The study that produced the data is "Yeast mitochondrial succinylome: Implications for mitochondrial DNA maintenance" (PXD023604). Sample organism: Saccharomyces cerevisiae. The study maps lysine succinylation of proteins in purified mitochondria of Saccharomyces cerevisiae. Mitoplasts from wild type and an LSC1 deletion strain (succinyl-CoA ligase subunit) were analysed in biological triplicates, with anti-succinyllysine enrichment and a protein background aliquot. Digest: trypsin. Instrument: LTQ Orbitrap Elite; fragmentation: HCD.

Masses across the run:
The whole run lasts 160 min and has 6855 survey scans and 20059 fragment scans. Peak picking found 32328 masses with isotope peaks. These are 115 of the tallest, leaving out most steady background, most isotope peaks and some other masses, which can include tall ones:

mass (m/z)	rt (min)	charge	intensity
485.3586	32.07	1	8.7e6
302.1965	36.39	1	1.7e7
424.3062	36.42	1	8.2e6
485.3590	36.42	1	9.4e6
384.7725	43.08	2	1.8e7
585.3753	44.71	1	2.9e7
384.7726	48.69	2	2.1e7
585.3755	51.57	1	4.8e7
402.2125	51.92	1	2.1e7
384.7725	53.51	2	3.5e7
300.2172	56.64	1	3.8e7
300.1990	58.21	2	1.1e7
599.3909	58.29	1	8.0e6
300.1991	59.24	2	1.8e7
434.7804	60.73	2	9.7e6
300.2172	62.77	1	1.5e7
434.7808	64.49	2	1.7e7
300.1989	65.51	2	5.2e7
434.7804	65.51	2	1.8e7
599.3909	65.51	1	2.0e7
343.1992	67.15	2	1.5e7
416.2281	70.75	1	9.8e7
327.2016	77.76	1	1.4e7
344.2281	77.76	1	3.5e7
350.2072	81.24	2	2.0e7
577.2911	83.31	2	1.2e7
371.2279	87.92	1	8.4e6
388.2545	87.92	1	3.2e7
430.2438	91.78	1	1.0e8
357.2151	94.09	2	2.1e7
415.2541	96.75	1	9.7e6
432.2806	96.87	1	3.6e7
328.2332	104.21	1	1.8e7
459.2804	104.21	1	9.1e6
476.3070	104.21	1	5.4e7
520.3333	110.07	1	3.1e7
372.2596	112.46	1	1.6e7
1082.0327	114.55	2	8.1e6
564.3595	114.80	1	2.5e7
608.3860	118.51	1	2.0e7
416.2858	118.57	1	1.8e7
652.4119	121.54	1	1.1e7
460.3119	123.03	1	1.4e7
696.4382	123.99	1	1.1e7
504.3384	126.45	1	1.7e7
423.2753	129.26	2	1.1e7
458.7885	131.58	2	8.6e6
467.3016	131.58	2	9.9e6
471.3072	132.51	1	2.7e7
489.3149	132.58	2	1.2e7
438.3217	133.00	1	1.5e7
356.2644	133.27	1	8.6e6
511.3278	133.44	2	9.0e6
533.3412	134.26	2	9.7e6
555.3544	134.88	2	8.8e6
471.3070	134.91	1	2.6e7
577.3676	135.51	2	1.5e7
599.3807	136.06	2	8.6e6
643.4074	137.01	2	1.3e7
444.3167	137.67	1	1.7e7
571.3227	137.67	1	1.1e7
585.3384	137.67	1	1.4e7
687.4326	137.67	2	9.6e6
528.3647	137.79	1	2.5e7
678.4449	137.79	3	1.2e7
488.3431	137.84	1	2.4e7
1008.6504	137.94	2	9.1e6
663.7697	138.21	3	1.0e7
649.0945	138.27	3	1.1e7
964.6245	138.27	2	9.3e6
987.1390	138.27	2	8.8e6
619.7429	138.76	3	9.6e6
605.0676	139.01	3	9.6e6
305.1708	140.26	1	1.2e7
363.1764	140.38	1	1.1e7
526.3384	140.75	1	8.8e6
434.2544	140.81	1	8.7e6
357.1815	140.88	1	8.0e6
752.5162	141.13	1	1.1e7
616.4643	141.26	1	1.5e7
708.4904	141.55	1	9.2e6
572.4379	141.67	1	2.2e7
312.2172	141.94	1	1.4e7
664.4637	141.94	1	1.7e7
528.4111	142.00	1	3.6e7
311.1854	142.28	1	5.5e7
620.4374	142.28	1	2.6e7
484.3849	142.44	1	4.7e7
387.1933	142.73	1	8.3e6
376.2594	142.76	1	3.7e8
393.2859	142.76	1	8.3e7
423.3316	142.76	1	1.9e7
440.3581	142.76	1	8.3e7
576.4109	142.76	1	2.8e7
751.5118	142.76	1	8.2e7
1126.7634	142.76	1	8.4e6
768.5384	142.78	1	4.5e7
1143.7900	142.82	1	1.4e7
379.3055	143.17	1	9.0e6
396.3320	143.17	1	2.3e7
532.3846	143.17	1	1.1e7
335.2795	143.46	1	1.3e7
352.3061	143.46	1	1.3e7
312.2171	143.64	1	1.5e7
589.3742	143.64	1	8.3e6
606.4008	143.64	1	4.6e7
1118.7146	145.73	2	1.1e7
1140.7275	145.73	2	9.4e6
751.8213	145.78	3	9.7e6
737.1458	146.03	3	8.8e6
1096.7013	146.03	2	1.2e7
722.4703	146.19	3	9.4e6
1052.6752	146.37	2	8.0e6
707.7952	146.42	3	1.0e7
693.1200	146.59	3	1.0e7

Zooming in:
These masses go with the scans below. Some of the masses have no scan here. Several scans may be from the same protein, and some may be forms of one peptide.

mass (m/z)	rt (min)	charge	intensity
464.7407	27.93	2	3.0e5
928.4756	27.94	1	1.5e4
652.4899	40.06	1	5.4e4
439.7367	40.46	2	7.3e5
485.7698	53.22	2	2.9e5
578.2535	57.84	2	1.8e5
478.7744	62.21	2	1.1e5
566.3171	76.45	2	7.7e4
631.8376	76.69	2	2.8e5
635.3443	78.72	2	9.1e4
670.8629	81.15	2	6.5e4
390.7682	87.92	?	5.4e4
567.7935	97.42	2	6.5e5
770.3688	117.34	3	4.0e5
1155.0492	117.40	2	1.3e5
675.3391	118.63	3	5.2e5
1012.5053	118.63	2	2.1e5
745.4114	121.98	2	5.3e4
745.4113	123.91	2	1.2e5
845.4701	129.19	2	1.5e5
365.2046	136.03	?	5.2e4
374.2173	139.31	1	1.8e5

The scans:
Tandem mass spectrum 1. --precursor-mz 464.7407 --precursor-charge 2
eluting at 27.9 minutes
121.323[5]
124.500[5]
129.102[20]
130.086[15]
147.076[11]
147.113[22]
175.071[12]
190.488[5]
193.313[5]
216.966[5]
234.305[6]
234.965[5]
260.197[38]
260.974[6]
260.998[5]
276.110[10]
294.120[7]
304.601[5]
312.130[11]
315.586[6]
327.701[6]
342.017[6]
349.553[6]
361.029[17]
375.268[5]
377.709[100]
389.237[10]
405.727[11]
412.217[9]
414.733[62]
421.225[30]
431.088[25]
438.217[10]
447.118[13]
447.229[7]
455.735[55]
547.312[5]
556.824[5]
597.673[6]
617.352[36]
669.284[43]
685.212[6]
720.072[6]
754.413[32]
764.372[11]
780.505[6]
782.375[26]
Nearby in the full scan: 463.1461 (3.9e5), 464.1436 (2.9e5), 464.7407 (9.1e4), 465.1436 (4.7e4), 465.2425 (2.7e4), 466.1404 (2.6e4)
Assignment: SSHK(+100.02)ELK
How sure: good
Protein: Heat shock protein 60, mitochondrial (HSP60, P19882)
Explained peaks:
121.323[5] [?]
124.500[5] [?]
129.102[20] [y1-H2O+]
130.086[15] [y1-NH3+]
147.076[11] [a2+]
147.113[22] [y1+]
175.071[12] [b2+]
190.488[5] [?]
193.313[5] [?]
216.966[5] [?]
234.305[6] [?]
234.965[5] [?]
260.197[38] [y2+]
260.974[6] [?]
260.998[5] [?]
276.110[10] [?]
294.120[7] [b3-H2O+]
304.601[5] [?]
312.130[11] [b3+]
315.586[6] [?]
327.701[6] [?]
342.017[6] [?]
349.553[6] [?]
361.029[17] [?]
375.268[5] [?]
377.709[100] [y5++]
389.237[10] [y3+]
405.727[11] [?]
412.217[9] [y6-H2O++]
414.733[62] [?]
421.225[30] [y6++]
431.088[25] [?]
438.217[10] [?]
447.118[13] [?]
447.229[7] [?]
455.735[55] [precursor-H2O++]
547.312[5] [?]
556.824[5] [?]
597.673[6] [?]
617.352[36] [y4+]
669.284[43] [b5+]
685.212[6] [?]
720.072[6] [?]
754.413[32] [y5+]
764.372[11] [?]
780.505[6] [?]
782.375[26] [b6+]

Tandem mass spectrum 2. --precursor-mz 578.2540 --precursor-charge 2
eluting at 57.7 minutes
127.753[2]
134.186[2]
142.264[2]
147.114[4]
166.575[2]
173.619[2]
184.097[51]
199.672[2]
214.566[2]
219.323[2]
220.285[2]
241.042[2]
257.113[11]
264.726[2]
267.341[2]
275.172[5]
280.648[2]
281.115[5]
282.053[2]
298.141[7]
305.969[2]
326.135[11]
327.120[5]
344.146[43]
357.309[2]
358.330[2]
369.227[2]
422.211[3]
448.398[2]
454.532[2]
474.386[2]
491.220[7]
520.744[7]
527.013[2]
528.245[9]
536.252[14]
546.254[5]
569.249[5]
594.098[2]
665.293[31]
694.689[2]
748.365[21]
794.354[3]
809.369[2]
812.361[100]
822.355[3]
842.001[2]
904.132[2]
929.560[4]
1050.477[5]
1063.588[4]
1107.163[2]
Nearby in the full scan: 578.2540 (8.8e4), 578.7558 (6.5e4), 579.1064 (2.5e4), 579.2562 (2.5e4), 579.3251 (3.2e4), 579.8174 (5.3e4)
Assignment: DK(+100.02)FENM(+15.99)GAK
How sure: firm
Protein: Heat shock protein 60, mitochondrial (HSP60, P19882)
Explained peaks:
127.753[2] [?]
134.186[2] [?]
142.264[2] [?]
147.114[4] [y1+]
166.575[2] [?]
173.619[2] [?]
184.097[51] [?]
199.672[2] [?]
214.566[2] [?]
219.323[2] [?]
220.285[2] [?]
241.042[2] [?]
257.113[11] [?]
264.726[2] [?]
267.341[2] [?]
275.172[5] [y3+]
280.648[2] [?]
281.115[5] [?]
282.053[2] [?]
298.141[7] [?]
305.969[2] [?]
326.135[11] [b2-H2O+]
327.120[5] [b2-NH3+]
344.146[43] [b2+]
357.309[2] [?]
358.330[2] [?]
369.227[2] [?]
422.211[3] [y4+]
448.398[2] [?]
454.532[2] [?]
474.386[2] [?]
491.220[7] [b3+]
520.744[7] [y8++]
527.013[2] [?]
528.245[9] [?]
536.252[14] [y5+]
546.254[5] [precursor-CH4SO++]
569.249[5] [precursor-H2O++]
594.098[2] [?]
665.293[31] [y6+]
694.689[2] [?]
748.365[21] [y7-CH4SO+]
794.354[3] [y7-H2O+]
809.369[2] [?]
812.361[100] [y7+]
822.355[3] [?]
842.001[2] [?]
904.132[2] [?]
929.560[4] [?]
1050.477[5] [?]
1063.588[4] [?]
1107.163[2] [?]

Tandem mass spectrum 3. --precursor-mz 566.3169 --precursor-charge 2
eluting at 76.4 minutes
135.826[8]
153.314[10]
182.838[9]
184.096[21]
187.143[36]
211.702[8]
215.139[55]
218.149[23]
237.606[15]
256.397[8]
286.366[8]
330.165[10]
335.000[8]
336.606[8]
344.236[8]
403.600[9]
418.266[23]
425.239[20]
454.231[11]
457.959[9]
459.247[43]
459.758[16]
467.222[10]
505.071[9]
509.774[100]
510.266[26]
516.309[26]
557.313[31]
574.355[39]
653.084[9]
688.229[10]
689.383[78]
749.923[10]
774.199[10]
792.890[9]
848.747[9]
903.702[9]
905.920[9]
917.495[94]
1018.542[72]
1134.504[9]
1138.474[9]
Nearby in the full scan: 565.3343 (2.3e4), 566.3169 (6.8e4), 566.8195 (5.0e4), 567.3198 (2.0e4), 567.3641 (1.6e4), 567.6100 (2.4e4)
Assignment: ITK(+100.02)DGVTVAK
How sure: firm
Protein: Heat shock protein 60, mitochondrial (HSP60, P19882)
Explained peaks:
135.826[8] [?]
153.314[10] [?]
182.838[9] [?]
184.096[21] [?]
187.143[36] [a2+]
211.702[8] [?]
215.139[55] [b2+]
218.149[23] [y2+]
237.606[15] [?]
256.397[8] [?]
286.366[8] [?]
330.165[10] [TK(+100.02) internal]
335.000[8] [?]
336.606[8] [?]
344.236[8] [?]
403.600[9] [?]
418.266[23] [y4+]
425.239[20] [b3-H2O+]
454.231[11] [?]
457.959[9] [?]
459.247[43] [y8++]
459.758[16] [?]
467.222[10] [?]
505.071[9] [?]
509.774[100] [y9++]
510.266[26] [?]
516.309[26] [?]
557.313[31] [precursor-H2O++]
574.355[39] [y6+]
653.084[9] [?]
688.229[10] [?]
689.383[78] [y7+]
749.923[10] [?]
774.199[10] [?]
792.890[9] [?]
848.747[9] [?]
903.702[9] [?]
905.920[9] [?]
917.495[94] [y8+]
1018.542[72] [y9+]
1134.504[9] [?]
1138.474[9] [?]

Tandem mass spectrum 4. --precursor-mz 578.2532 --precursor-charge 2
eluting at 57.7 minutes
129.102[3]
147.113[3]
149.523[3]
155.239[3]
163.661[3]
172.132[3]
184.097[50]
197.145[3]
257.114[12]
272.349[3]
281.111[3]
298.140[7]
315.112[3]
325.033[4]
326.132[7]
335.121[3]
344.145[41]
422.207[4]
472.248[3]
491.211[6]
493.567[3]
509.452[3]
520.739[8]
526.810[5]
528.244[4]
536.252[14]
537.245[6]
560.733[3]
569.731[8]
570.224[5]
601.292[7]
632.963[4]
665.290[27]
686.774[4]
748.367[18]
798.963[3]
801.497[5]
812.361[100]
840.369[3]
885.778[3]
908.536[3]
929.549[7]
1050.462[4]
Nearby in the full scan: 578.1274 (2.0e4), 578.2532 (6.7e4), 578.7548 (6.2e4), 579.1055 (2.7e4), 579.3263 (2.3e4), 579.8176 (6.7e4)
The same precursor as scan 2 and at about the same time. Shared peaks include scan 2's b2+, b3+, y1+, y4+, y5+, y6+, y7+ and y8++.
Assignment: DK(+100.02)FENM(+15.99)GAK
How sure: firm
Protein: Heat shock protein 60, mitochondrial (HSP60, P19882)
Explained peaks:
129.102[3] [y1-H2O+]
147.113[3] [y1+]
149.523[3] [?]
155.239[3] [?]
163.661[3] [?]
172.132[3] [?]
184.097[50] [?]
197.145[3] [?]
257.114[12] [?]
272.349[3] [?]
281.111[3] [?]
298.140[7] [?]
315.112[3] [?]
325.033[4] [?]
326.132[7] [b2-H2O+]
335.121[3] [?]
344.145[41] [b2+]
422.207[4] [y4+]
472.248[3] [y5-CH4SO+]
491.211[6] [b3+]
493.567[3] [?]
509.452[3] [?]
520.739[8] [y8++]
526.810[5] [?]
528.244[4] [?]
536.252[14] [y5+]
537.245[6] [?]
560.733[3] [?]
569.731[8] [?]
570.224[5] [?]
601.292[7] [y6-CH4SO+]
632.963[4] [?]
665.290[27] [y6+]
686.774[4] [?]
748.367[18] [y7-CH4SO+]
798.963[3] [?]
801.497[5] [?]
812.361[100] [y7+]
840.369[3] [?]
885.778[3] [?]
908.536[3] [?]
929.549[7] [?]
1050.462[4] [?]

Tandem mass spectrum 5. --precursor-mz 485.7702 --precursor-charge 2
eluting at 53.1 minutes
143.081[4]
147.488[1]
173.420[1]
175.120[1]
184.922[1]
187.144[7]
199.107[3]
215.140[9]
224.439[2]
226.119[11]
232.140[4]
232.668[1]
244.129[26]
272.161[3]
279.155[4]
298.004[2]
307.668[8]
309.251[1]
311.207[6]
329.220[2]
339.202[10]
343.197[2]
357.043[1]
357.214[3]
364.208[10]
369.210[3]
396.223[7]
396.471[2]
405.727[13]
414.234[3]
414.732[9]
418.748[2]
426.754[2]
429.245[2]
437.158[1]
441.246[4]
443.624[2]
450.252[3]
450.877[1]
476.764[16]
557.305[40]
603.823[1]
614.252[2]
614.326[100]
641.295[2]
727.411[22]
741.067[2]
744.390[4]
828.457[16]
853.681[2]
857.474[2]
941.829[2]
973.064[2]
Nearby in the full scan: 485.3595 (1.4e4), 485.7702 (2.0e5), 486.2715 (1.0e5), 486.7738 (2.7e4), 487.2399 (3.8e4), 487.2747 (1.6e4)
Assignment: AATLGPK(+100.02)GR
How sure: good
Protein: Heat shock protein 60, mitochondrial (HSP60, P19882)
Explained peaks:
143.081[4] [b2+]
147.488[1] [?]
173.420[1] [?]
175.120[1] [y1+]
184.922[1] [?]
187.144[7] [TL-CO internal]
199.107[3] [?]
215.140[9] [TL internal]
224.439[2] [?]
226.119[11] [b3-H2O+]
232.140[4] [y2+]
232.668[1] [?]
244.129[26] [b3+]
272.161[3] [TLG internal]
279.155[4] [y4++]
298.004[2] [?]
307.668[8] [y5++]
309.251[1] [?]
311.207[6] [?]
329.220[2] [a4+]
339.202[10] [b4-H2O+]
343.197[2] [ATLG internal]
357.043[1] [?]
357.214[3] [b4+]
364.208[10] [y6++]
369.210[3] [TLGP internal]
396.223[7] [b5-H2O+]
396.471[2] [?]
405.727[13] [y7-H2O++]
414.234[3] [b5+]
414.732[9] [y7++]
418.748[2] [?]
426.754[2] [?]
429.245[2] [?]
437.158[1] [?]
441.246[4] [y8-H2O++]
443.624[2] [?]
450.252[3] [y8++]
450.877[1] [?]
476.764[16] [precursor-H2O++]
557.305[40] [y4+]
603.823[1] [?]
614.252[2] [?]
614.326[100] [y5+]
641.295[2] [?]
727.411[22] [y6+]
741.067[2] [?]
744.390[4] [?]
828.457[16] [y7+]
853.681[2] [?]
857.474[2] [?]
941.829[2] [?]
973.064[2] [?]

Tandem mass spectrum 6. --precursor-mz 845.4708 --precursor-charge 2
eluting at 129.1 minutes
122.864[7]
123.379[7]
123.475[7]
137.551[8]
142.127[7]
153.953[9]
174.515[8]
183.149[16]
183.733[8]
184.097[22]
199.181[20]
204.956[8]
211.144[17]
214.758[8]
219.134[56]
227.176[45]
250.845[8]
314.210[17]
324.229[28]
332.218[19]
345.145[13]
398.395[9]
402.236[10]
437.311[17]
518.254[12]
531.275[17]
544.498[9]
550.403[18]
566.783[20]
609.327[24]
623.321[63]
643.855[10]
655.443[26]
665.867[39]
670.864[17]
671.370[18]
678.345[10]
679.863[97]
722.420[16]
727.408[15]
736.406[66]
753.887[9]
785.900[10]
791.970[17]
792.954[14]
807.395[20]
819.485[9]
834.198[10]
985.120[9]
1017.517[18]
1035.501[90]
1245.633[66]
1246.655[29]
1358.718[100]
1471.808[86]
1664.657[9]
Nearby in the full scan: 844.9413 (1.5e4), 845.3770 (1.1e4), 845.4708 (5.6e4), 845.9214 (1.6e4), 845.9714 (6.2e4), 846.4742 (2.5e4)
Assignment: SSKVEFEK(+100.02)PLLLLS
How sure: good
Protein: Heat shock protein 60, mitochondrial (HSP60, P19882)
Explained peaks:
122.864[7] [?]
123.379[7] [?]
123.475[7] [?]
137.551[8] [?]
142.127[7] [?]
153.953[9] [?]
174.515[8] [?]
183.149[16] [PL-CO internal]
183.733[8] [?]
184.097[22] [?]
199.181[20] [LL-CO internal]
204.956[8] [?]
211.144[17] [PL internal]
214.758[8] [?]
219.134[56] [y2+]
227.176[45] [LL internal]
250.845[8] [?]
314.210[17] [y3-H2O+]
324.229[28] [PLL internal]
332.218[19] [y3+]
345.145[13] [?]
398.395[9] [?]
402.236[10] [b4+]
437.311[17] [PLLL internal]
518.254[12] [b8++]
531.275[17] [b5+]
544.498[9] [?]
550.403[18] [?]
566.783[20] [b9++]
609.327[24] [?]
623.321[63] [b10++]
643.855[10] [?]
655.443[26] [y6+]
665.867[39] [?]
670.864[17] [b11-H2O++]
671.370[18] [b11-H2O++ isotope]
678.345[10] [b6+]
679.863[97] [b11++]
722.420[16] [?]
727.408[15] [b12-H2O++]
736.406[66] [b12++]
753.887[9] [?]
785.900[10] [?]
791.970[17] [?]
792.954[14] [b13++]
807.395[20] [b7+]
819.485[9] [?]
834.198[10] [?]
985.120[9] [?]
1017.517[18] [?]
1035.501[90] [b8+]
1245.633[66] [b10+]
1246.655[29] [?]
1358.718[100] [b11+]
1471.808[86] [b12+]
1664.657[9] [?]

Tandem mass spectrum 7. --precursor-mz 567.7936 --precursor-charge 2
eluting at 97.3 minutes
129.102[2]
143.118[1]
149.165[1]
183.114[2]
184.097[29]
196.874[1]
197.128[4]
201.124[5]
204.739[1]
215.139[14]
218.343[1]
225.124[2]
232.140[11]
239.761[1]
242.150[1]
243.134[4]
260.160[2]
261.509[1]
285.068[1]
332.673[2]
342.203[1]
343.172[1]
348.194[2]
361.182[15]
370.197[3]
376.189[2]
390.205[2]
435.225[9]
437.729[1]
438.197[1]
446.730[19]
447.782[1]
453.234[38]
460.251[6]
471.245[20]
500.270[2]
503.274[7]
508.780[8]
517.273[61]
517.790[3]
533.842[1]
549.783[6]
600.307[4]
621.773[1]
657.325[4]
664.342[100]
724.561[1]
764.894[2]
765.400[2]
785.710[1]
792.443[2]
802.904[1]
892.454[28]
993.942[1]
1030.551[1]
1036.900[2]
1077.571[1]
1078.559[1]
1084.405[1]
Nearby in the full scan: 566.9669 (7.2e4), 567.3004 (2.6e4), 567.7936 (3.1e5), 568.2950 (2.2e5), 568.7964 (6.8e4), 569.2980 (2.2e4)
Assignment: ELK(+100.02)FGVEGR
How sure: firm
Protein: Heat shock protein 60, mitochondrial (HSP60, P19882)
Explained peaks:
129.102[2] [?]
143.118[1] [?]
149.165[1] [?]
183.114[2] [?]
184.097[29] [?]
196.874[1] [?]
197.128[4] [?]
201.124[5] [?]
204.739[1] [?]
215.139[14] [a2+]
218.343[1] [?]
225.124[2] [b2-H2O+]
232.140[11] [y2+]
239.761[1] [?]
242.150[1] [?]
243.134[4] [b2+]
260.160[2] [?]
261.509[1] [?]
285.068[1] [?]
332.673[2] [y6++]
342.203[1] [LK(+100.02) internal]
343.172[1] [y3-H2O+]
348.194[2] [K(+100.02)F-CO internal]
361.182[15] [y3+]
370.197[3] [?]
376.189[2] [K(+100.02)F internal]
390.205[2] [?]
435.225[9] [?]
437.729[1] [y7-H2O++]
438.197[1] [?]
446.730[19] [y7++]
447.782[1] [?]
453.234[38] [b3-H2O+]
460.251[6] [y4+]
471.245[20] [b3+]
500.270[2] [?]
503.274[7] [y8++]
508.780[8] [?]
517.273[61] [y5+]
517.790[3] [?]
533.842[1] [?]
549.783[6] [?]
600.307[4] [b4-H2O+]
621.773[1] [?]
657.325[4] [b5-H2O+]
664.342[100] [y6+]
724.561[1] [?]
764.894[2] [?]
765.400[2] [?]
785.710[1] [?]
792.443[2] [?]
802.904[1] [?]
892.454[28] [y7+]
993.942[1] [?]
1030.551[1] [?]
1036.900[2] [?]
1077.571[1] [?]
1078.559[1] [?]
1084.405[1] [?]

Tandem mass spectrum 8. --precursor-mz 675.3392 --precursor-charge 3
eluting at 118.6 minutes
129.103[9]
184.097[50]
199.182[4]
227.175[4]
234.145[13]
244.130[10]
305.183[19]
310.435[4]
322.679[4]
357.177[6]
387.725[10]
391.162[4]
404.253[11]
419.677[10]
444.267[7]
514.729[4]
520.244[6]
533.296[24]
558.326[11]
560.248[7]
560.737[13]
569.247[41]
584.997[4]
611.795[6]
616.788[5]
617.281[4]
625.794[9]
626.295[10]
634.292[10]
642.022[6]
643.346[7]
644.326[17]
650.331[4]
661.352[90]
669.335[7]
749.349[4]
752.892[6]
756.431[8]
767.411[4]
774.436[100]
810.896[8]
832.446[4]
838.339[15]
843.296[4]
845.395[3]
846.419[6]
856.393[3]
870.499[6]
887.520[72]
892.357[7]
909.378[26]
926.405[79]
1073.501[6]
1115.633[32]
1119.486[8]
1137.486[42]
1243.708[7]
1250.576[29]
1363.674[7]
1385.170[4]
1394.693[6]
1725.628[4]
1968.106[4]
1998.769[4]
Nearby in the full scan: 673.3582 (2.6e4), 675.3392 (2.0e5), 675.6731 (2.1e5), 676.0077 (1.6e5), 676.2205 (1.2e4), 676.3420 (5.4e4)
Assignment: DKFENM(+15.99)GAK(+100.02)LLQEVASK
How sure: firm
Protein: Heat shock protein 60, mitochondrial (HSP60, P19882)
Explained peaks:
129.103[9] [y1-H2O+]
184.097[50] [?]
199.182[4] [LL-CO internal]
227.175[4] [LL internal]
234.145[13] [y2+]
244.130[10] [b2+]
305.183[19] [y3+]
310.435[4] [?]
322.679[4] [?]
357.177[6] [GAK(+100.02) internal]
387.725[10] [y7++]
391.162[4] [b6++]
404.253[11] [y4+]
419.677[10] [b7++]
444.267[7] [y8++]
514.729[4] [?]
520.244[6] [b4+]
533.296[24] [y5+]
558.326[11] [y9++]
560.248[7] [b9-H2O++]
560.737[13] [b9-NH3++]
569.247[41] [b9++]
584.997[4] [?]
611.795[6] [?]
616.788[5] [b10-H2O++]
617.281[4] [b10-NH3++]
625.794[9] [b10++]
626.295[10] [b10++ isotope]
634.292[10] [b5+]
642.022[6] [?]
643.346[7] [y6-H2O+]
644.326[17] [y6-NH3+]
650.331[4] [?]
661.352[90] [y6+]
669.335[7] [precursor-H2O+++]
749.349[4] [?]
752.892[6] [y13++]
756.431[8] [y7-H2O+]
767.411[4] [?]
774.436[100] [y7+]
810.896[8] [b13++]
832.446[4] [?]
838.339[15] [b7+]
843.296[4] [?]
845.395[3] [?]
846.419[6] [?]
856.393[3] [?]
870.499[6] [y8-NH3+]
887.520[72] [y8+]
892.357[7] [b8-NH3+]
909.378[26] [b8+]
926.405[79] [?]
1073.501[6] [b9-CH4SO+]
1115.633[32] [y9+]
1119.486[8] [b9-H2O+]
1137.486[42] [b9+]
1243.708[7] [y11+]
1250.576[29] [b10+]
1363.674[7] [b11+]
1385.170[4] [?]
1394.693[6] [?]
1725.628[4] [?]
1968.106[4] [?]
1998.769[4] [?]

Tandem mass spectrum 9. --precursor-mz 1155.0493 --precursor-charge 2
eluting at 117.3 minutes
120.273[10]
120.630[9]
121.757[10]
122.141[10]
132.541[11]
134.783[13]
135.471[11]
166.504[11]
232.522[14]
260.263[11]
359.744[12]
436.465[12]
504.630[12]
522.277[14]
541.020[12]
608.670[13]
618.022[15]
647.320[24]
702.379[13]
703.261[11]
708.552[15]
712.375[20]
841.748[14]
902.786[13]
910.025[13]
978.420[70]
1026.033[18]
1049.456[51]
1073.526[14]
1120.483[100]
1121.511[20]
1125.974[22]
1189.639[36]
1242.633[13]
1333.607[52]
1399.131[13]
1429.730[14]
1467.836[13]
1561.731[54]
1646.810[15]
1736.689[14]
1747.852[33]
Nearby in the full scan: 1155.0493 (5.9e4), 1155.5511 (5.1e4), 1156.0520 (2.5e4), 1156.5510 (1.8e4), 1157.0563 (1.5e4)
Assignment: AIFTESVK(+100.02)NVAAGC(+57.02)NPM(+15.99)DLR
How sure: good
Protein: Heat shock protein 60, mitochondrial (HSP60, P19882)
Explained peaks:
120.273[10] [?]
120.630[9] [?]
121.757[10] [?]
122.141[10] [?]
132.541[11] [?]
134.783[13] [?]
135.471[11] [?]
166.504[11] [?]
232.522[14] [?]
260.263[11] [?]
359.744[12] [?]
436.465[12] [?]
504.630[12] [?]
522.277[14] [?]
541.020[12] [?]
608.670[13] [?]
618.022[15] [?]
647.320[24] [y5+]
702.379[13] [?]
703.261[11] [?]
708.552[15] [?]
712.375[20] [?]
841.748[14] [?]
902.786[13] [?]
910.025[13] [?]
978.420[70] [y8+]
1026.033[18] [?]
1049.456[51] [y9+]
1073.526[14] [b9-NH3+]
1120.483[100] [y10+]
1121.511[20] [?]
1125.974[22] [?]
1189.639[36] [?]
1242.633[13] [b11-H2O+]
1333.607[52] [y12+]
1399.131[13] [?]
1429.730[14] [?]
1467.836[13] [?]
1561.731[54] [y13+]
1646.810[15] [?]
1736.689[14] [?]
1747.852[33] [?]

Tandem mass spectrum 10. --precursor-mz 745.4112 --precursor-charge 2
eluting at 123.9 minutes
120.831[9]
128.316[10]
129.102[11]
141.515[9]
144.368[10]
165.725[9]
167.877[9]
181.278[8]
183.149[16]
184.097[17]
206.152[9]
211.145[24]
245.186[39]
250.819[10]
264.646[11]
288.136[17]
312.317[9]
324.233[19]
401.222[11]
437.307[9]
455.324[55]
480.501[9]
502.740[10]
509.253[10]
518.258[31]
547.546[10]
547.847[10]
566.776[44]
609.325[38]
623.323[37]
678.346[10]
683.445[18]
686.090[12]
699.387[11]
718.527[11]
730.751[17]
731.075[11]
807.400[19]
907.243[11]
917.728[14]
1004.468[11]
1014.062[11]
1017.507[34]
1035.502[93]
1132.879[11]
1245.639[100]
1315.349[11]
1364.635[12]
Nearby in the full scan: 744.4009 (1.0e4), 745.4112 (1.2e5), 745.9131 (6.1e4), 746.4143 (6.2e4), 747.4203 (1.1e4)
Assignment: SSKVEFEK(+100.02)PLLL
How sure: tentative
Protein: Heat shock protein 60, mitochondrial (HSP60, P19882), if the peptide is right
Explained peaks:
120.831[9] [?]
128.316[10] [?]
129.102[11] [?]
141.515[9] [?]
144.368[10] [?]
165.725[9] [?]
167.877[9] [?]
181.278[8] [?]
183.149[16] [PL-CO internal]
184.097[17] [?]
206.152[9] [?]
211.145[24] [PL internal]
245.186[39] [y2+]
250.819[10] [?]
264.646[11] [?]
288.136[17] [?]
312.317[9] [?]
324.233[19] [?]
401.222[11] [?]
437.307[9] [?]
455.324[55] [y4+]
480.501[9] [?]
502.740[10] [?]
509.253[10] [b8-H2O++]
518.258[31] [b8++]
547.546[10] [?]
547.847[10] [?]
566.776[44] [b9++]
609.325[38] [?]
623.323[37] [b10++]
678.346[10] [b6+]
683.445[18] [?]
686.090[12] [?]
699.387[11] [?]
718.527[11] [?]
730.751[17] [?]
731.075[11] [?]
807.400[19] [?]
907.243[11] [?]
917.728[14] [?]
1004.468[11] [?]
1014.062[11] [?]
1017.507[34] [?]
1035.502[93] [b8+]
1132.879[11] [?]
1245.639[100] [b10+]
1315.349[11] [?]
1364.635[12] [?]

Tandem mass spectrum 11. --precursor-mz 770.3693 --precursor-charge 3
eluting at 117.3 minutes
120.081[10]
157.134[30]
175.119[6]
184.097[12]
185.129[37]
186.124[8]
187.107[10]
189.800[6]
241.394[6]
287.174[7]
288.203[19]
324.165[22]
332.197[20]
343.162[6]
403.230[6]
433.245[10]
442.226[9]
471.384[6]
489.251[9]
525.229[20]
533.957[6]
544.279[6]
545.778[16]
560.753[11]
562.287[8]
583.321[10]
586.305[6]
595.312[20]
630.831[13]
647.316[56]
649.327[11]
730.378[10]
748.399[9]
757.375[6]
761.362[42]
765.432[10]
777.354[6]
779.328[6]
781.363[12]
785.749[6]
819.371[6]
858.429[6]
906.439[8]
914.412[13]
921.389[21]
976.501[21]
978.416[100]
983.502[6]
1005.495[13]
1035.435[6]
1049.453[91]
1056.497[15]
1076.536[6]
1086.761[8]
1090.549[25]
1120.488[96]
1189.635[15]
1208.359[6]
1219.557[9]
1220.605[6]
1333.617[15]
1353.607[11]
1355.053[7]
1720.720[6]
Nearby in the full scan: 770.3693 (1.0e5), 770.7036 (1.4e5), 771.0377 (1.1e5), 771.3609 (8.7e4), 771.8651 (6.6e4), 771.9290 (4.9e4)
The same neutral mass as scan 9, at another charge and at about the same time. Recurring here: scan 9's y5+, y8+, y9+, y10+ and y12+.
Assignment: AIFTESVK(+100.02)NVAAGC(+57.02)NPM(+15.99)DLR
How sure: firm
Protein: Heat shock protein 60, mitochondrial (HSP60, P19882)
Explained peaks:
120.081[10] [Imm-F]
157.134[30] [a2+]
175.119[6] [y1+]
184.097[12] [?]
185.129[37] [b2+]
186.124[8] [?]
187.107[10] [SV internal]
189.800[6] [?]
241.394[6] [?]
287.174[7] [?]
288.203[19] [y2+]
324.165[22] [y5++]
332.197[20] [b3+]
343.162[6] [K(+100.02)N internal]
403.230[6] [y3+]
433.245[10] [b4+]
442.226[9] [?]
471.384[6] [?]
489.251[9] [?]
525.229[20] [y9++]
533.957[6] [?]
544.279[6] [b5-H2O+]
545.778[16] [b9++]
560.753[11] [y10++]
562.287[8] [b5+]
583.321[10] [y5-CH4SO+]
586.305[6] [b10-H2O++]
595.312[20] [b10++]
630.831[13] [b11++]
647.316[56] [y5+]
649.327[11] [b6+]
730.378[10] [b7-H2O+]
748.399[9] [b7+]
757.375[6] [?]
761.362[42] [y6+]
765.432[10] [?]
777.354[6] [?]
779.328[6] [?]
781.363[12] [y13++]
785.749[6] [?]
819.371[6] [?]
858.429[6] [?]
906.439[8] [?]
914.412[13] [y8-CH4SO+]
921.389[21] [y7+]
976.501[21] [b8+]
978.416[100] [y8+]
983.502[6] [?]
1005.495[13] [?]
1035.435[6] [?]
1049.453[91] [y9+]
1056.497[15] [y10-CH4SO+]
1076.536[6] [?]
1086.761[8] [?]
1090.549[25] [b9+]
1120.488[96] [y10+]
1189.635[15] [?]
1208.359[6] [?]
1219.557[9] [y11+]
1220.605[6] [?]
1333.617[15] [y12+]
1353.607[11] [?]
1355.053[7] [?]
1720.720[6] [?]

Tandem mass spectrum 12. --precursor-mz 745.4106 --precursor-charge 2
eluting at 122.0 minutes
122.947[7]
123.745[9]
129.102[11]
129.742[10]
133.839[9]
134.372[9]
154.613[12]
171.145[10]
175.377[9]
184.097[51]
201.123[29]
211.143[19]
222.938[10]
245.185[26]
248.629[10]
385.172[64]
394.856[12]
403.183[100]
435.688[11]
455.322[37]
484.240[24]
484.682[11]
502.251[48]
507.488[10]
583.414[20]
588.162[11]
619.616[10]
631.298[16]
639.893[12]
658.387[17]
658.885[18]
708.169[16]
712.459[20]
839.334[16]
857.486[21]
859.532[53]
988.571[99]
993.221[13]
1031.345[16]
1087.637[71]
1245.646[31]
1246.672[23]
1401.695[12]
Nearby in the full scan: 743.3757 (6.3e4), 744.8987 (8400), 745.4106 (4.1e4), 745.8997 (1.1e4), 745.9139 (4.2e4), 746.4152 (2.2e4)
Assignment: SSK(+100.02)VEFEKPLLL
How sure: good
Protein: Heat shock protein 60, mitochondrial (HSP60, P19882)
Explained peaks:
122.947[7] [?]
123.745[9] [?]
129.102[11] [?]
129.742[10] [?]
133.839[9] [?]
134.372[9] [?]
154.613[12] [?]
171.145[10] [?]
175.377[9] [?]
184.097[51] [?]
201.123[29] [?]
211.143[19] [PL internal]
222.938[10] [?]
245.185[26] [y2+]
248.629[10] [?]
385.172[64] [b3-H2O+]
394.856[12] [?]
403.183[100] [b3+]
435.688[11] [?]
455.322[37] [y4+]
484.240[24] [b4-H2O+]
484.682[11] [?]
502.251[48] [b4+]
507.488[10] [?]
583.414[20] [y5+]
588.162[11] [?]
619.616[10] [?]
631.298[16] [b5+]
639.893[12] [?]
658.387[17] [y10++]
658.885[18] [y10++ isotope]
708.169[16] [?]
712.459[20] [y6+]
839.334[16] [?]
857.486[21] [?]
859.532[53] [y7+]
988.571[99] [y8+]
993.221[13] [?]
1031.345[16] [?]
1087.637[71] [y9+]
1245.646[31] [b10+]
1246.672[23] [?]
1401.695[12] [?]

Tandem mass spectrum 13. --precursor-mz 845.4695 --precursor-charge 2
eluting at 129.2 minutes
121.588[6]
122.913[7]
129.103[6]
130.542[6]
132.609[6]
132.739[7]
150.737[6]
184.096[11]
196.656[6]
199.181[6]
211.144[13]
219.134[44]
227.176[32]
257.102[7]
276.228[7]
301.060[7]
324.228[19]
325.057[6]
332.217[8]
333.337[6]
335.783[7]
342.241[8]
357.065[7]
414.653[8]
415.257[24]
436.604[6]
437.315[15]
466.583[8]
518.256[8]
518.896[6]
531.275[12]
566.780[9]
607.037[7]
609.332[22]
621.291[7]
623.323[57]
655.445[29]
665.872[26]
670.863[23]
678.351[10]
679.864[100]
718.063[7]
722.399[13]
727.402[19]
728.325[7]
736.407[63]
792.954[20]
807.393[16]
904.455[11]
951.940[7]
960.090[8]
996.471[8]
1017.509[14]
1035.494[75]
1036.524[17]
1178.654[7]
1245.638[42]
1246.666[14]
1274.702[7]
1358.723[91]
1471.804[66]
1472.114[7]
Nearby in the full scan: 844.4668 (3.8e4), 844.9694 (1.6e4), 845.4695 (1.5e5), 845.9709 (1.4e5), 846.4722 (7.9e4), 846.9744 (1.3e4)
Same precursor as scan 6 and at about the same time. Recurring here: scan 6's b11+, b11++, b12+, b12++, b13++, y2+, y3+ and y6+.
Assignment: SSKVEFEK(+100.02)PLLLLS
How sure: good
Protein: Heat shock protein 60, mitochondrial (HSP60, P19882)
Explained peaks:
121.588[6] [?]
122.913[7] [?]
129.103[6] [?]
130.542[6] [?]
132.609[6] [?]
132.739[7] [?]
150.737[6] [?]
184.096[11] [?]
196.656[6] [?]
199.181[6] [LL-CO internal]
211.144[13] [PL internal]
219.134[44] [y2+]
227.176[32] [LL internal]
257.102[7] [?]
276.228[7] [?]
301.060[7] [?]
324.228[19] [PLL internal]
325.057[6] [?]
332.217[8] [y3+]
333.337[6] [?]
335.783[7] [?]
342.241[8] [?]
357.065[7] [?]
414.653[8] [?]
415.257[24] [?]
436.604[6] [?]
437.315[15] [PLLL internal]
466.583[8] [?]
518.256[8] [b8++]
518.896[6] [?]
531.275[12] [b5+]
566.780[9] [b9++]
607.037[7] [?]
609.332[22] [?]
621.291[7] [?]
623.323[57] [b10++]
655.445[29] [y6+]
665.872[26] [?]
670.863[23] [b11-H2O++]
678.351[10] [b6+]
679.864[100] [b11++]
718.063[7] [?]
722.399[13] [?]
727.402[19] [b12-H2O++]
728.325[7] [?]
736.407[63] [b12++]
792.954[20] [b13++]
807.393[16] [b7+]
904.455[11] [?]
951.940[7] [?]
960.090[8] [?]
996.471[8] [?]
1017.509[14] [b8-H2O+]
1035.494[75] [b8+]
1036.524[17] [?]
1178.654[7] [?]
1245.638[42] [b10+]
1246.666[14] [?]
1274.702[7] [?]
1358.723[91] [b11+]
1471.804[66] [b12+]
1472.114[7] [?]

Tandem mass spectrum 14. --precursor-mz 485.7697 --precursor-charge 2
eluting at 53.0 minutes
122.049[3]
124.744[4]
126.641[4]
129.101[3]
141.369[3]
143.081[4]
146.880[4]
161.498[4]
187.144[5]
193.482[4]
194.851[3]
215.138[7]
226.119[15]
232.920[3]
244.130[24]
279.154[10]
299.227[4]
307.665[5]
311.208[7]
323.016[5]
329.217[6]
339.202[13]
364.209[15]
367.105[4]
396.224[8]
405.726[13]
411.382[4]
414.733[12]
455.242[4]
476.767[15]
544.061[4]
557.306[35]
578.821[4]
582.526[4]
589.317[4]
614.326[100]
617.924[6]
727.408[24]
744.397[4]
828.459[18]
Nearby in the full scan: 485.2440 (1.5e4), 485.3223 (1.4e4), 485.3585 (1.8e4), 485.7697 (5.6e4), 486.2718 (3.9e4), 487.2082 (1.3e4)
The same precursor as scan 5 and at about the same time. Recurring here: that scan's y4+, y4++, y5+, y5++, y6+, y6++, y7+ and y7++.
Assignment: AATLGPK(+100.02)GR
How sure: good
Protein: Heat shock protein 60, mitochondrial (HSP60, P19882)
Explained peaks:
122.049[3] [?]
124.744[4] [?]
126.641[4] [?]
129.101[3] [?]
141.369[3] [?]
143.081[4] [b2+]
146.880[4] [?]
161.498[4] [?]
187.144[5] [TL-CO internal]
193.482[4] [?]
194.851[3] [?]
215.138[7] [TL internal]
226.119[15] [b3-H2O+]
232.920[3] [?]
244.130[24] [b3+]
279.154[10] [y4++]
299.227[4] [?]
307.665[5] [y5++]
311.208[7] [?]
323.016[5] [?]
329.217[6] [?]
339.202[13] [b4-H2O+]
364.209[15] [y6++]
367.105[4] [?]
396.224[8] [b5-H2O+]
405.726[13] [y7-H2O++]
411.382[4] [?]
414.733[12] [y7++]
455.242[4] [?]
476.767[15] [precursor-H2O++]
544.061[4] [?]
557.306[35] [y4+]
578.821[4] [?]
582.526[4] [?]
589.317[4] [?]
614.326[100] [y5+]
617.924[6] [?]
727.408[24] [y6+]
744.397[4] [?]
828.459[18] [y7+]

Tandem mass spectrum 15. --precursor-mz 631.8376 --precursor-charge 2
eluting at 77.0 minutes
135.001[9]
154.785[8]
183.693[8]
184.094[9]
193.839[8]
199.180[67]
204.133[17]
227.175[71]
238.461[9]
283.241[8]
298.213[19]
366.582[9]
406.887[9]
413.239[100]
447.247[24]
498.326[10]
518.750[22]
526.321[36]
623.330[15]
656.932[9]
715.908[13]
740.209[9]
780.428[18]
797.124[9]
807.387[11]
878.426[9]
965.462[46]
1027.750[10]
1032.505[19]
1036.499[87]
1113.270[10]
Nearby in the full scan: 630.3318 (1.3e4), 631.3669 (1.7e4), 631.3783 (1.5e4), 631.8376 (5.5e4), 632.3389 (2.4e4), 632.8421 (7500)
Assignment: LLASAM(+15.99)EK(+100.02)VGK
How sure: good
Protein: Heat shock protein 60, mitochondrial (HSP60, P19882)
Explained peaks:
135.001[9] [?]
154.785[8] [?]
183.693[8] [?]
184.094[9] [?]
193.839[8] [?]
199.180[67] [a2+]
204.133[17] [y2+]
227.175[71] [b2+]
238.461[9] [?]
283.241[8] [?]
298.213[19] [b3+]
366.582[9] [?]
406.887[9] [?]
413.239[100] [?]
447.247[24] [?]
498.326[10] [?]
518.750[22] [y9++]
526.321[36] [?]
623.330[15] [precursor-NH3++]
656.932[9] [?]
715.908[13] [?]
740.209[9] [?]
780.428[18] [?]
797.124[9] [?]
807.387[11] [y6+]
878.426[9] [y7+]
965.462[46] [y8+]
1027.750[10] [?]
1032.505[19] [?]
1036.499[87] [y9+]
1113.270[10] [?]

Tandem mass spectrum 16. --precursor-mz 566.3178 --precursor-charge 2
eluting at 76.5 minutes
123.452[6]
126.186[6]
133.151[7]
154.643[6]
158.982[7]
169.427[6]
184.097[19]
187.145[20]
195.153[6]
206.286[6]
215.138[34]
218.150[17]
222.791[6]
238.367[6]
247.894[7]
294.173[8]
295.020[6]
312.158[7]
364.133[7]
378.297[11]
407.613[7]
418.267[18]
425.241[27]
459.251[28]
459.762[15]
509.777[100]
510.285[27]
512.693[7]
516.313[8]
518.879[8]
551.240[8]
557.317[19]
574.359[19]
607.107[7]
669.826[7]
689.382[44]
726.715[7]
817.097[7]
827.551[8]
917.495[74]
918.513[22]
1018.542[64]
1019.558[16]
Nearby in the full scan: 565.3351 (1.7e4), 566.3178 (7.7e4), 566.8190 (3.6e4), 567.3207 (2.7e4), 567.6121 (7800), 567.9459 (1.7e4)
The same precursor as scan 3 and at about the same time. The peaks in common include scan 3's y2+, y4+, y6+, y7+, y8+, y8++, y9+ and y9++.
Assignment: ITK(+100.02)DGVTVAK
How sure: firm
Protein: Heat shock protein 60, mitochondrial (HSP60, P19882)
Explained peaks:
123.452[6] [?]
126.186[6] [?]
133.151[7] [?]
154.643[6] [?]
158.982[7] [?]
169.427[6] [?]
184.097[19] [?]
187.145[20] [a2+]
195.153[6] [?]
206.286[6] [?]
215.138[34] [b2+]
218.150[17] [y2+]
222.791[6] [?]
238.367[6] [?]
247.894[7] [?]
294.173[8] [?]
295.020[6] [?]
312.158[7] [?]
364.133[7] [?]
378.297[11] [?]
407.613[7] [?]
418.267[18] [y4+]
425.241[27] [b3-H2O+]
459.251[28] [y8++]
459.762[15] [?]
509.777[100] [y9++]
510.285[27] [?]
512.693[7] [?]
516.313[8] [?]
518.879[8] [?]
551.240[8] [?]
557.317[19] [precursor-H2O++]
574.359[19] [y6+]
607.107[7] [?]
669.826[7] [?]
689.382[44] [y7+]
726.715[7] [?]
817.097[7] [?]
827.551[8] [?]
917.495[74] [y8+]
918.513[22] [?]
1018.542[64] [y9+]
1019.558[16] [?]

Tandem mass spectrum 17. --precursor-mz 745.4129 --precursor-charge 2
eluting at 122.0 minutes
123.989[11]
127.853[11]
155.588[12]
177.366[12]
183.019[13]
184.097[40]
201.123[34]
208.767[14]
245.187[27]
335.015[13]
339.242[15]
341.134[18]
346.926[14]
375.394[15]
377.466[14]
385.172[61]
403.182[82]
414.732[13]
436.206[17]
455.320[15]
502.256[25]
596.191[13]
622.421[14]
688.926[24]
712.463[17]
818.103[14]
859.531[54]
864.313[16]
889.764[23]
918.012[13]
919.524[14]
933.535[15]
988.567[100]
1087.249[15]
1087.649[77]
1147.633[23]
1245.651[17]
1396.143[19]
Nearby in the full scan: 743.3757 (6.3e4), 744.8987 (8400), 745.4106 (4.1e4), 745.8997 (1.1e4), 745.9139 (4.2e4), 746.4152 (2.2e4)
Same precursor as scan 12 and at about the same time. Recurring here: scan 12's b4+, b10+, y2+, y4+, y6+, y7+, y8+ and y9+.
Assignment: SSK(+100.02)VEFEKPLLL
How sure: good
Protein: Heat shock protein 60, mitochondrial (HSP60, P19882)
Explained peaks:
123.989[11] [?]
127.853[11] [?]
155.588[12] [?]
177.366[12] [?]
183.019[13] [?]
184.097[40] [?]
201.123[34] [?]
208.767[14] [?]
245.187[27] [y2+]
335.015[13] [?]
339.242[15] [KPL internal]
341.134[18] [?]
346.926[14] [?]
375.394[15] [?]
377.466[14] [?]
385.172[61] [b3-H2O+]
403.182[82] [b3+]
414.732[13] [?]
436.206[17] [?]
455.320[15] [y4+]
502.256[25] [b4+]
596.191[13] [?]
622.421[14] [?]
688.926[24] [?]
712.463[17] [y6+]
818.103[14] [?]
859.531[54] [y7+]
864.313[16] [?]
889.764[23] [?]
918.012[13] [?]
919.524[14] [?]
933.535[15] [?]
988.567[100] [y8+]
1087.249[15] [?]
1087.649[77] [y9+]
1147.633[23] [?]
1245.651[17] [b10+]
1396.143[19] [?]

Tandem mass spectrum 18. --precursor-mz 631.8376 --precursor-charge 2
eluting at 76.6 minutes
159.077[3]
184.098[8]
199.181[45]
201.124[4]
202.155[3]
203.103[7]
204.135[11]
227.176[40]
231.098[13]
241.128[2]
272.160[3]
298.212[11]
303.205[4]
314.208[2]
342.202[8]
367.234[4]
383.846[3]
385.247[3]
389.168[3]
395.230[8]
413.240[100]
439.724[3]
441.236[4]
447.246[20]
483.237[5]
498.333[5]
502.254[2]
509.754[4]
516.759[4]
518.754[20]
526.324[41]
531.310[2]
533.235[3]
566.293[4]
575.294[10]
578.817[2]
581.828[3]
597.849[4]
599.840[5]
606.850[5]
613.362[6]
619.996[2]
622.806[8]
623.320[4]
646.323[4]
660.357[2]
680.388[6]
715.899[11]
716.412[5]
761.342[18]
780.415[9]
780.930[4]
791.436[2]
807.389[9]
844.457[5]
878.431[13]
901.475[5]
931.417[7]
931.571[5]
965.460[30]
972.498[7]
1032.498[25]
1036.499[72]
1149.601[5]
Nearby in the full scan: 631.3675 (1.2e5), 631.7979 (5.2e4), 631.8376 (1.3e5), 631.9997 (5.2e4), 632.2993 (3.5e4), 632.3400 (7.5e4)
The same precursor as scan 15 and at about the same time. Recurring here: that scan's b2+, b3+, y2+, y6+, y7+, y8+, y9+ and y9++.
Assignment: LLASAM(+15.99)EK(+100.02)VGK
How sure: firm
Protein: Heat shock protein 60, mitochondrial (HSP60, P19882)
Explained peaks:
159.077[3] [AS internal]
184.098[8] [?]
199.181[45] [a2+]
201.124[4] [?]
202.155[3] [?]
203.103[7] [?]
204.135[11] [y2+]
227.176[40] [b2+]
231.098[13] [?]
241.128[2] [?]
272.160[3] [LAS internal]
298.212[11] [b3+]
303.205[4] [y3+]
314.208[2] [?]
342.202[8] [?]
367.234[4] [b4-H2O+]
383.846[3] [?]
385.247[3] [b4+]
389.168[3] [?]
395.230[8] [?]
413.240[100] [?]
439.724[3] [y7++]
441.236[4] [?]
447.246[20] [?]
483.237[5] [y8++]
498.333[5] [?]
502.254[2] [?]
509.754[4] [y9-H2O++]
516.759[4] [?]
518.754[20] [y9++]
526.324[41] [?]
531.310[2] [y4+]
533.235[3] [?]
566.293[4] [y10-H2O++]
575.294[10] [y10++]
578.817[2] [?]
581.828[3] [?]
597.849[4] [?]
599.840[5] [precursor-CH4SO++]
606.850[5] [?]
613.362[6] [?]
619.996[2] [?]
622.806[8] [?]
623.320[4] [precursor-NH3++]
646.323[4] [?]
660.357[2] [y5+]
680.388[6] [?]
715.899[11] [?]
716.412[5] [?]
761.342[18] [?]
780.415[9] [?]
780.930[4] [?]
791.436[2] [?]
807.389[9] [y6+]
844.457[5] [?]
878.431[13] [y7+]
901.475[5] [?]
931.417[7] [?]
931.571[5] [?]
965.460[30] [y8+]
972.498[7] [y9-CH4SO+]
1032.498[25] [?]
1036.499[72] [y9+]
1149.601[5] [y10+]

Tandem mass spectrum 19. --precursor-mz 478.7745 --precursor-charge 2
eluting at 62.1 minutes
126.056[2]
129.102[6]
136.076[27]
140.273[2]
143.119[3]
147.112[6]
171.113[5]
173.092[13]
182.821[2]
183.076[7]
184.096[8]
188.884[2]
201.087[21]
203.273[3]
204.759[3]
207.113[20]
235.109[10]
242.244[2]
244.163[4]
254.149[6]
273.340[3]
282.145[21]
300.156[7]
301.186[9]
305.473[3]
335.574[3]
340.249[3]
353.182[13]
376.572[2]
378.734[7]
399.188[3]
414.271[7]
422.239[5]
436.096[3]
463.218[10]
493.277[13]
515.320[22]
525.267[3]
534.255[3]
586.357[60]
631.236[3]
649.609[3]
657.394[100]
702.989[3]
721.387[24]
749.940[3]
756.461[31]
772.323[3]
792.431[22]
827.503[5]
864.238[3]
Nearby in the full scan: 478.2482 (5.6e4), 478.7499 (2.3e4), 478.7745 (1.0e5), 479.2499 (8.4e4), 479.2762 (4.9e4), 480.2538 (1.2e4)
Assignment: EAVAATLGPK
How sure: firm
Protein: Heat shock protein 60, mitochondrial (HSP60, P19882)
Explained peaks:
126.056[2] [?]
129.102[6] [y1-H2O+]
136.076[27] [?]
140.273[2] [?]
143.119[3] [AV-CO internal]
147.112[6] [y1+]
171.113[5] [AV internal]
173.092[13] [a2+]
182.821[2] [?]
183.076[7] [b2-H2O+]
184.096[8] [?]
188.884[2] [?]
201.087[21] [b2+]
203.273[3] [?]
204.759[3] [?]
207.113[20] [?]
235.109[10] [?]
242.244[2] [?]
244.163[4] [y2+]
254.149[6] [?]
273.340[3] [?]
282.145[21] [b3-H2O+]
300.156[7] [b3+]
301.186[9] [y3+]
305.473[3] [?]
335.574[3] [?]
340.249[3] [?]
353.182[13] [b4-H2O+]
376.572[2] [?]
378.734[7] [y8++]
399.188[3] [?]
414.271[7] [y4+]
422.239[5] [?]
436.096[3] [?]
463.218[10] [?]
493.277[13] [?]
515.320[22] [y5+]
525.267[3] [b6-H2O+]
534.255[3] [?]
586.357[60] [y6+]
631.236[3] [?]
649.609[3] [?]
657.394[100] [y7+]
702.989[3] [?]
721.387[24] [?]
749.940[3] [?]
756.461[31] [y8+]
772.323[3] [?]
792.431[22] [b9-H2O+]
827.503[5] [y9+]
864.238[3] [?]

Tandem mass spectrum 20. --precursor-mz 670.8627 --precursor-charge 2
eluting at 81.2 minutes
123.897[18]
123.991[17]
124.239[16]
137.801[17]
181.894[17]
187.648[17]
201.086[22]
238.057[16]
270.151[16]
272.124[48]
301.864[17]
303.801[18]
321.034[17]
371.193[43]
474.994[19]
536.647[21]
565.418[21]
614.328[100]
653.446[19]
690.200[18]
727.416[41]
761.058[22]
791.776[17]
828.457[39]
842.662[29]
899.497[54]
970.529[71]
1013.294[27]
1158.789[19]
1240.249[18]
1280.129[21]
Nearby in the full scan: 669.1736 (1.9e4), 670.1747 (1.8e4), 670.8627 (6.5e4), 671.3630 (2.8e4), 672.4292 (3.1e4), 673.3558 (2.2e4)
Compared with scan 5, the neutral mass is about 370.19 Da heavier. The peaks in common include scan 5's y5+, y6+ and y7+.
Assignment: AEAVAATLGPK(+100.02)GR
How sure: good
Protein: Heat shock protein 60, mitochondrial (HSP60, P19882)
Explained peaks:
123.897[18] [?]
123.991[17] [?]
124.239[16] [?]
137.801[17] [?]
181.894[17] [?]
187.648[17] [?]
201.086[22] [b2+]
238.057[16] [?]
270.151[16] [?]
272.124[48] [b3+]
301.864[17] [?]
303.801[18] [?]
321.034[17] [?]
371.193[43] [b4+]
474.994[19] [?]
536.647[21] [?]
565.418[21] [?]
614.328[100] [y5+]
653.446[19] [?]
690.200[18] [?]
727.416[41] [y6+]
761.058[22] [?]
791.776[17] [?]
828.457[39] [y7+]
842.662[29] [?]
899.497[54] [y8+]
970.529[71] [y9+]
1013.294[27] [?]
1158.789[19] [?]
1240.249[18] [?]
1280.129[21] [?]

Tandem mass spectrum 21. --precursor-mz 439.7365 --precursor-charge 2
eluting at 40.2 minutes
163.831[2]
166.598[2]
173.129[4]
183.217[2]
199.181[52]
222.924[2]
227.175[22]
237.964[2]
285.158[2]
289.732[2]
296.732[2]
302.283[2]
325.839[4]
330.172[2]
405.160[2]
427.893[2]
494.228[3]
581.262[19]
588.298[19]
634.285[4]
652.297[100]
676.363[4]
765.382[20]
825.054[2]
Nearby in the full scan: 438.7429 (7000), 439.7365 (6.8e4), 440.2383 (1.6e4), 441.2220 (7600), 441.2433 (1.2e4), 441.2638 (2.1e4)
Against scan 15, the neutral mass is about 384.20 Da lighter. Shared peaks include scan 15's b2+. Moved by the same mass: scan 15's y7+ to 494.228 (y4+ here), y8+ to 581.262 (y5+ here), y9+ to 652.297 (y6+ here).
Assignment: LLASAM(+15.99)EK
How sure: firm
Protein: Heat shock protein 60, mitochondrial (HSP60, P19882)
Explained peaks:
163.831[2] [?]
166.598[2] [?]
173.129[4] [?]
183.217[2] [?]
199.181[52] [a2+]
222.924[2] [?]
227.175[22] [b2+]
237.964[2] [?]
285.158[2] [?]
289.732[2] [?]
296.732[2] [?]
302.283[2] [?]
325.839[4] [?]
330.172[2] [?]
405.160[2] [?]
427.893[2] [?]
494.228[3] [y4+]
581.262[19] [y5+]
588.298[19] [y6-CH4SO+]
634.285[4] [y6-H2O+]
652.297[100] [y6+]
676.363[4] [?]
765.382[20] [y7+]
825.054[2] [?]

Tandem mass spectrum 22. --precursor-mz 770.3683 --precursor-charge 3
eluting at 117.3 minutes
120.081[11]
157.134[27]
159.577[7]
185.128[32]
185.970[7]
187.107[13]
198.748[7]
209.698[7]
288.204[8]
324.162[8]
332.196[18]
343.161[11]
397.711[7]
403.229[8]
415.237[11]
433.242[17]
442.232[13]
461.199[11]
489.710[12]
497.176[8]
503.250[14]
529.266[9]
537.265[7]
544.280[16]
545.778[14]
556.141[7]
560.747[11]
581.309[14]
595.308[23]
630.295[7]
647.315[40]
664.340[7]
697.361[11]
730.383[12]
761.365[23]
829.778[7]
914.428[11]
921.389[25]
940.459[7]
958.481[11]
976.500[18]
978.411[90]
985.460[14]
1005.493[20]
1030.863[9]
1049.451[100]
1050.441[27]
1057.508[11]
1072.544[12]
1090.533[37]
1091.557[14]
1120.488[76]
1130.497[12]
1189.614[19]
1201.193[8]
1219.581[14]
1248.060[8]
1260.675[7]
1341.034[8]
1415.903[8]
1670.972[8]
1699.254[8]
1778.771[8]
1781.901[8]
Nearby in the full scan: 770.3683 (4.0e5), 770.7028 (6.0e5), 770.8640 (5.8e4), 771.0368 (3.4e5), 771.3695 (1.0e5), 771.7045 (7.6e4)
The same neutral mass as scan 9, at another charge and at about the same time. Shared peaks include scan 9's y5+, y8+, y9+ and y10+.
Assignment: AIFTESVK(+100.02)NVAAGC(+57.02)NPM(+15.99)DLR
How sure: firm
Protein: Heat shock protein 60, mitochondrial (HSP60, P19882)
Explained peaks:
120.081[11] [Imm-F]
157.134[27] [a2+]
159.577[7] [?]
185.128[32] [b2+]
185.970[7] [?]
187.107[13] [SV internal]
198.748[7] [?]
209.698[7] [?]
288.204[8] [y2+]
324.162[8] [y5++]
332.196[18] [b3+]
343.161[11] [K(+100.02)N internal]
397.711[7] [?]
403.229[8] [y3+]
415.237[11] [b4-H2O+]
433.242[17] [b4+]
442.232[13] [VK(+100.02)N internal]
461.199[11] [y7++]
489.710[12] [y8++]
497.176[8] [?]
503.250[14] [?]
529.266[9] [?]
537.265[7] [b9-NH3++]
544.280[16] [b5-H2O+]
545.778[14] [b9++]
556.141[7] [?]
560.747[11] [y10++]
581.309[14] [?]
595.308[23] [b10++]
630.295[7] [y5-NH3+]
647.315[40] [y5+]
664.340[7] [?]
697.361[11] [y6-CH4SO+]
730.383[12] [b7-H2O+]
761.365[23] [y6+]
829.778[7] [?]
914.428[11] [?]
921.389[25] [y7+]
940.459[7] [?]
958.481[11] [b8-H2O+]
976.500[18] [b8+]
978.411[90] [y8+]
985.460[14] [?]
1005.493[20] [?]
1030.863[9] [?]
1049.451[100] [y9+]
1050.441[27] [?]
1057.508[11] [?]
1072.544[12] [?]
1090.533[37] [b9+]
1091.557[14] [?]
1120.488[76] [y10+]
1130.497[12] [?]
1189.614[19] [b10+]
1201.193[8] [?]
1219.581[14] [?]
1248.060[8] [?]
1260.675[7] [?]
1341.034[8] [?]
1415.903[8] [?]
1670.972[8] [?]
1699.254[8] [?]
1778.771[8] [?]
1781.901[8] [?]

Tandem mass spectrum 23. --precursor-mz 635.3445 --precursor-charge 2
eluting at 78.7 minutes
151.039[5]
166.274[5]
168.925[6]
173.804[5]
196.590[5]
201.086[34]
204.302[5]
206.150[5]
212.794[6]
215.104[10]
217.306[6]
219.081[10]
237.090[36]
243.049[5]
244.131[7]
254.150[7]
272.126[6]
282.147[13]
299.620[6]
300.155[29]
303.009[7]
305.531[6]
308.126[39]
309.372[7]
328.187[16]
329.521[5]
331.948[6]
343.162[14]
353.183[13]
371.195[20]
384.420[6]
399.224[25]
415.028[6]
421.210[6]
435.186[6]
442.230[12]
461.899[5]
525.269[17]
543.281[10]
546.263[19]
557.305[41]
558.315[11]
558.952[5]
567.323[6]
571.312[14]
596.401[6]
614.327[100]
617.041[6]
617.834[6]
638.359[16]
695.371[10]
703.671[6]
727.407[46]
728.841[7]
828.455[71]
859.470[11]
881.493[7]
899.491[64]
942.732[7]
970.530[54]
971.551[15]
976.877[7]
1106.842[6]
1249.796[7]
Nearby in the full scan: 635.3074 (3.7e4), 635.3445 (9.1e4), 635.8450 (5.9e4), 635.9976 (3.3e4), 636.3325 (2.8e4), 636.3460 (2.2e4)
Relative to scan 20, the neutral mass is about 71.04 Da lighter. Shared peaks include scan 20's y5+, y6+, y7+, y8+ and y9+. Shifted by that mass: that scan's b3+ to 201.086 (b2+ here), b4+ to 300.155 (b3+ here).
Assignment: EAVAATLGPK(+100.02)GR
How sure: good
Protein: Heat shock protein 60, mitochondrial (HSP60, P19882)
Explained peaks:
151.039[5] [?]
166.274[5] [?]
168.925[6] [?]
173.804[5] [?]
196.590[5] [?]
201.086[34] [b2+]
204.302[5] [?]
206.150[5] [?]
212.794[6] [?]
215.104[10] [?]
217.306[6] [?]
219.081[10] [?]
237.090[36] [?]
243.049[5] [?]
244.131[7] [AAT internal]
254.150[7] [?]
272.126[6] [?]
282.147[13] [b3-H2O+]
299.620[6] [?]
300.155[29] [b3+]
303.009[7] [?]
305.531[6] [?]
308.126[39] [?]
309.372[7] [?]
328.187[16] [?]
329.521[5] [?]
331.948[6] [?]
343.162[14] [?]
353.183[13] [b4-H2O+]
371.195[20] [b4+]
384.420[6] [?]
399.224[25] [?]
415.028[6] [?]
421.210[6] [?]
435.186[6] [?]
442.230[12] [b5+]
461.899[5] [?]
525.269[17] [b6-H2O+]
543.281[10] [b6+]
546.263[19] [?]
557.305[41] [y4+]
558.315[11] [?]
558.952[5] [?]
567.323[6] [?]
571.312[14] [?]
596.401[6] [?]
614.327[100] [y5+]
617.041[6] [?]
617.834[6] [?]
638.359[16] [b7-H2O+]
695.371[10] [b8-H2O+]
703.671[6] [?]
727.407[46] [y6+]
728.841[7] [?]
828.455[71] [y7+]
859.470[11] [?]
881.493[7] [y8-H2O+]
899.491[64] [y8+]
942.732[7] [?]
970.530[54] [y9+]
971.551[15] [?]
976.877[7] [?]
1106.842[6] [?]
1249.796[7] [?]

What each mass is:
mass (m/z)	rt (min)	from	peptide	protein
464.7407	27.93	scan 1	SSHK(+100.02)ELK	HSP60
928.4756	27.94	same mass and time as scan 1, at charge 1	SSHK(+100.02)ELK	HSP60
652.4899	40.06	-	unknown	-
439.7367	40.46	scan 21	LLASAM(+15.99)EK	HSP60
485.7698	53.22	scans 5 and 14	AATLGPK(+100.02)GR	HSP60
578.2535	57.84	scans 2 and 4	DK(+100.02)FENM(+15.99)GAK	HSP60
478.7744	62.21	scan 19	EAVAATLGPK	HSP60
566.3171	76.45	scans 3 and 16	ITK(+100.02)DGVTVAK	HSP60
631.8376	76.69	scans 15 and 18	LLASAM(+15.99)EK(+100.02)VGK	HSP60
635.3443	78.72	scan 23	EAVAATLGPK(+100.02)GR	HSP60
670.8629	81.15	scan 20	AEAVAATLGPK(+100.02)GR	HSP60
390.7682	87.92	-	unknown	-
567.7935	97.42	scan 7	ELK(+100.02)FGVEGR	HSP60
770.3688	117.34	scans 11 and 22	AIFTESVK(+100.02)NVAAGC(+57.02)NPM(+15.99)DLR	HSP60
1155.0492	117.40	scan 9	AIFTESVK(+100.02)NVAAGC(+57.02)NPM(+15.99)DLR	HSP60
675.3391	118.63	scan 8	DKFENM(+15.99)GAK(+100.02)LLQEVASK	HSP60
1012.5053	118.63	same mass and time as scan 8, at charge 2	DKFENM(+15.99)GAK(+100.02)LLQEVASK	HSP60
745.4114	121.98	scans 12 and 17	SSK(+100.02)VEFEKPLLL	HSP60
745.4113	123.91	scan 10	SSKVEFEK(+100.02)PLLL (only a guess)	HSP60, if the peptide is right
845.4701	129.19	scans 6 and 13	SSKVEFEK(+100.02)PLLLLS	HSP60
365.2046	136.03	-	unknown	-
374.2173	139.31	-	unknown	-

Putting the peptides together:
- Scans 1, 2, 3, 4, 5, 6, 7, 8, 9, 11, 12, 13, 14, 15, 16, 17, 18, 19, 20, 21, 22 and 23: 14 peptides of Heat shock protein 60, mitochondrial (HSP60, P19882). These scans cover residues 22-34, 45-57, 70-79, 85-101, 119-138, 182-192 and 231-244 of its 572 residues. Scan 10 may belong here too.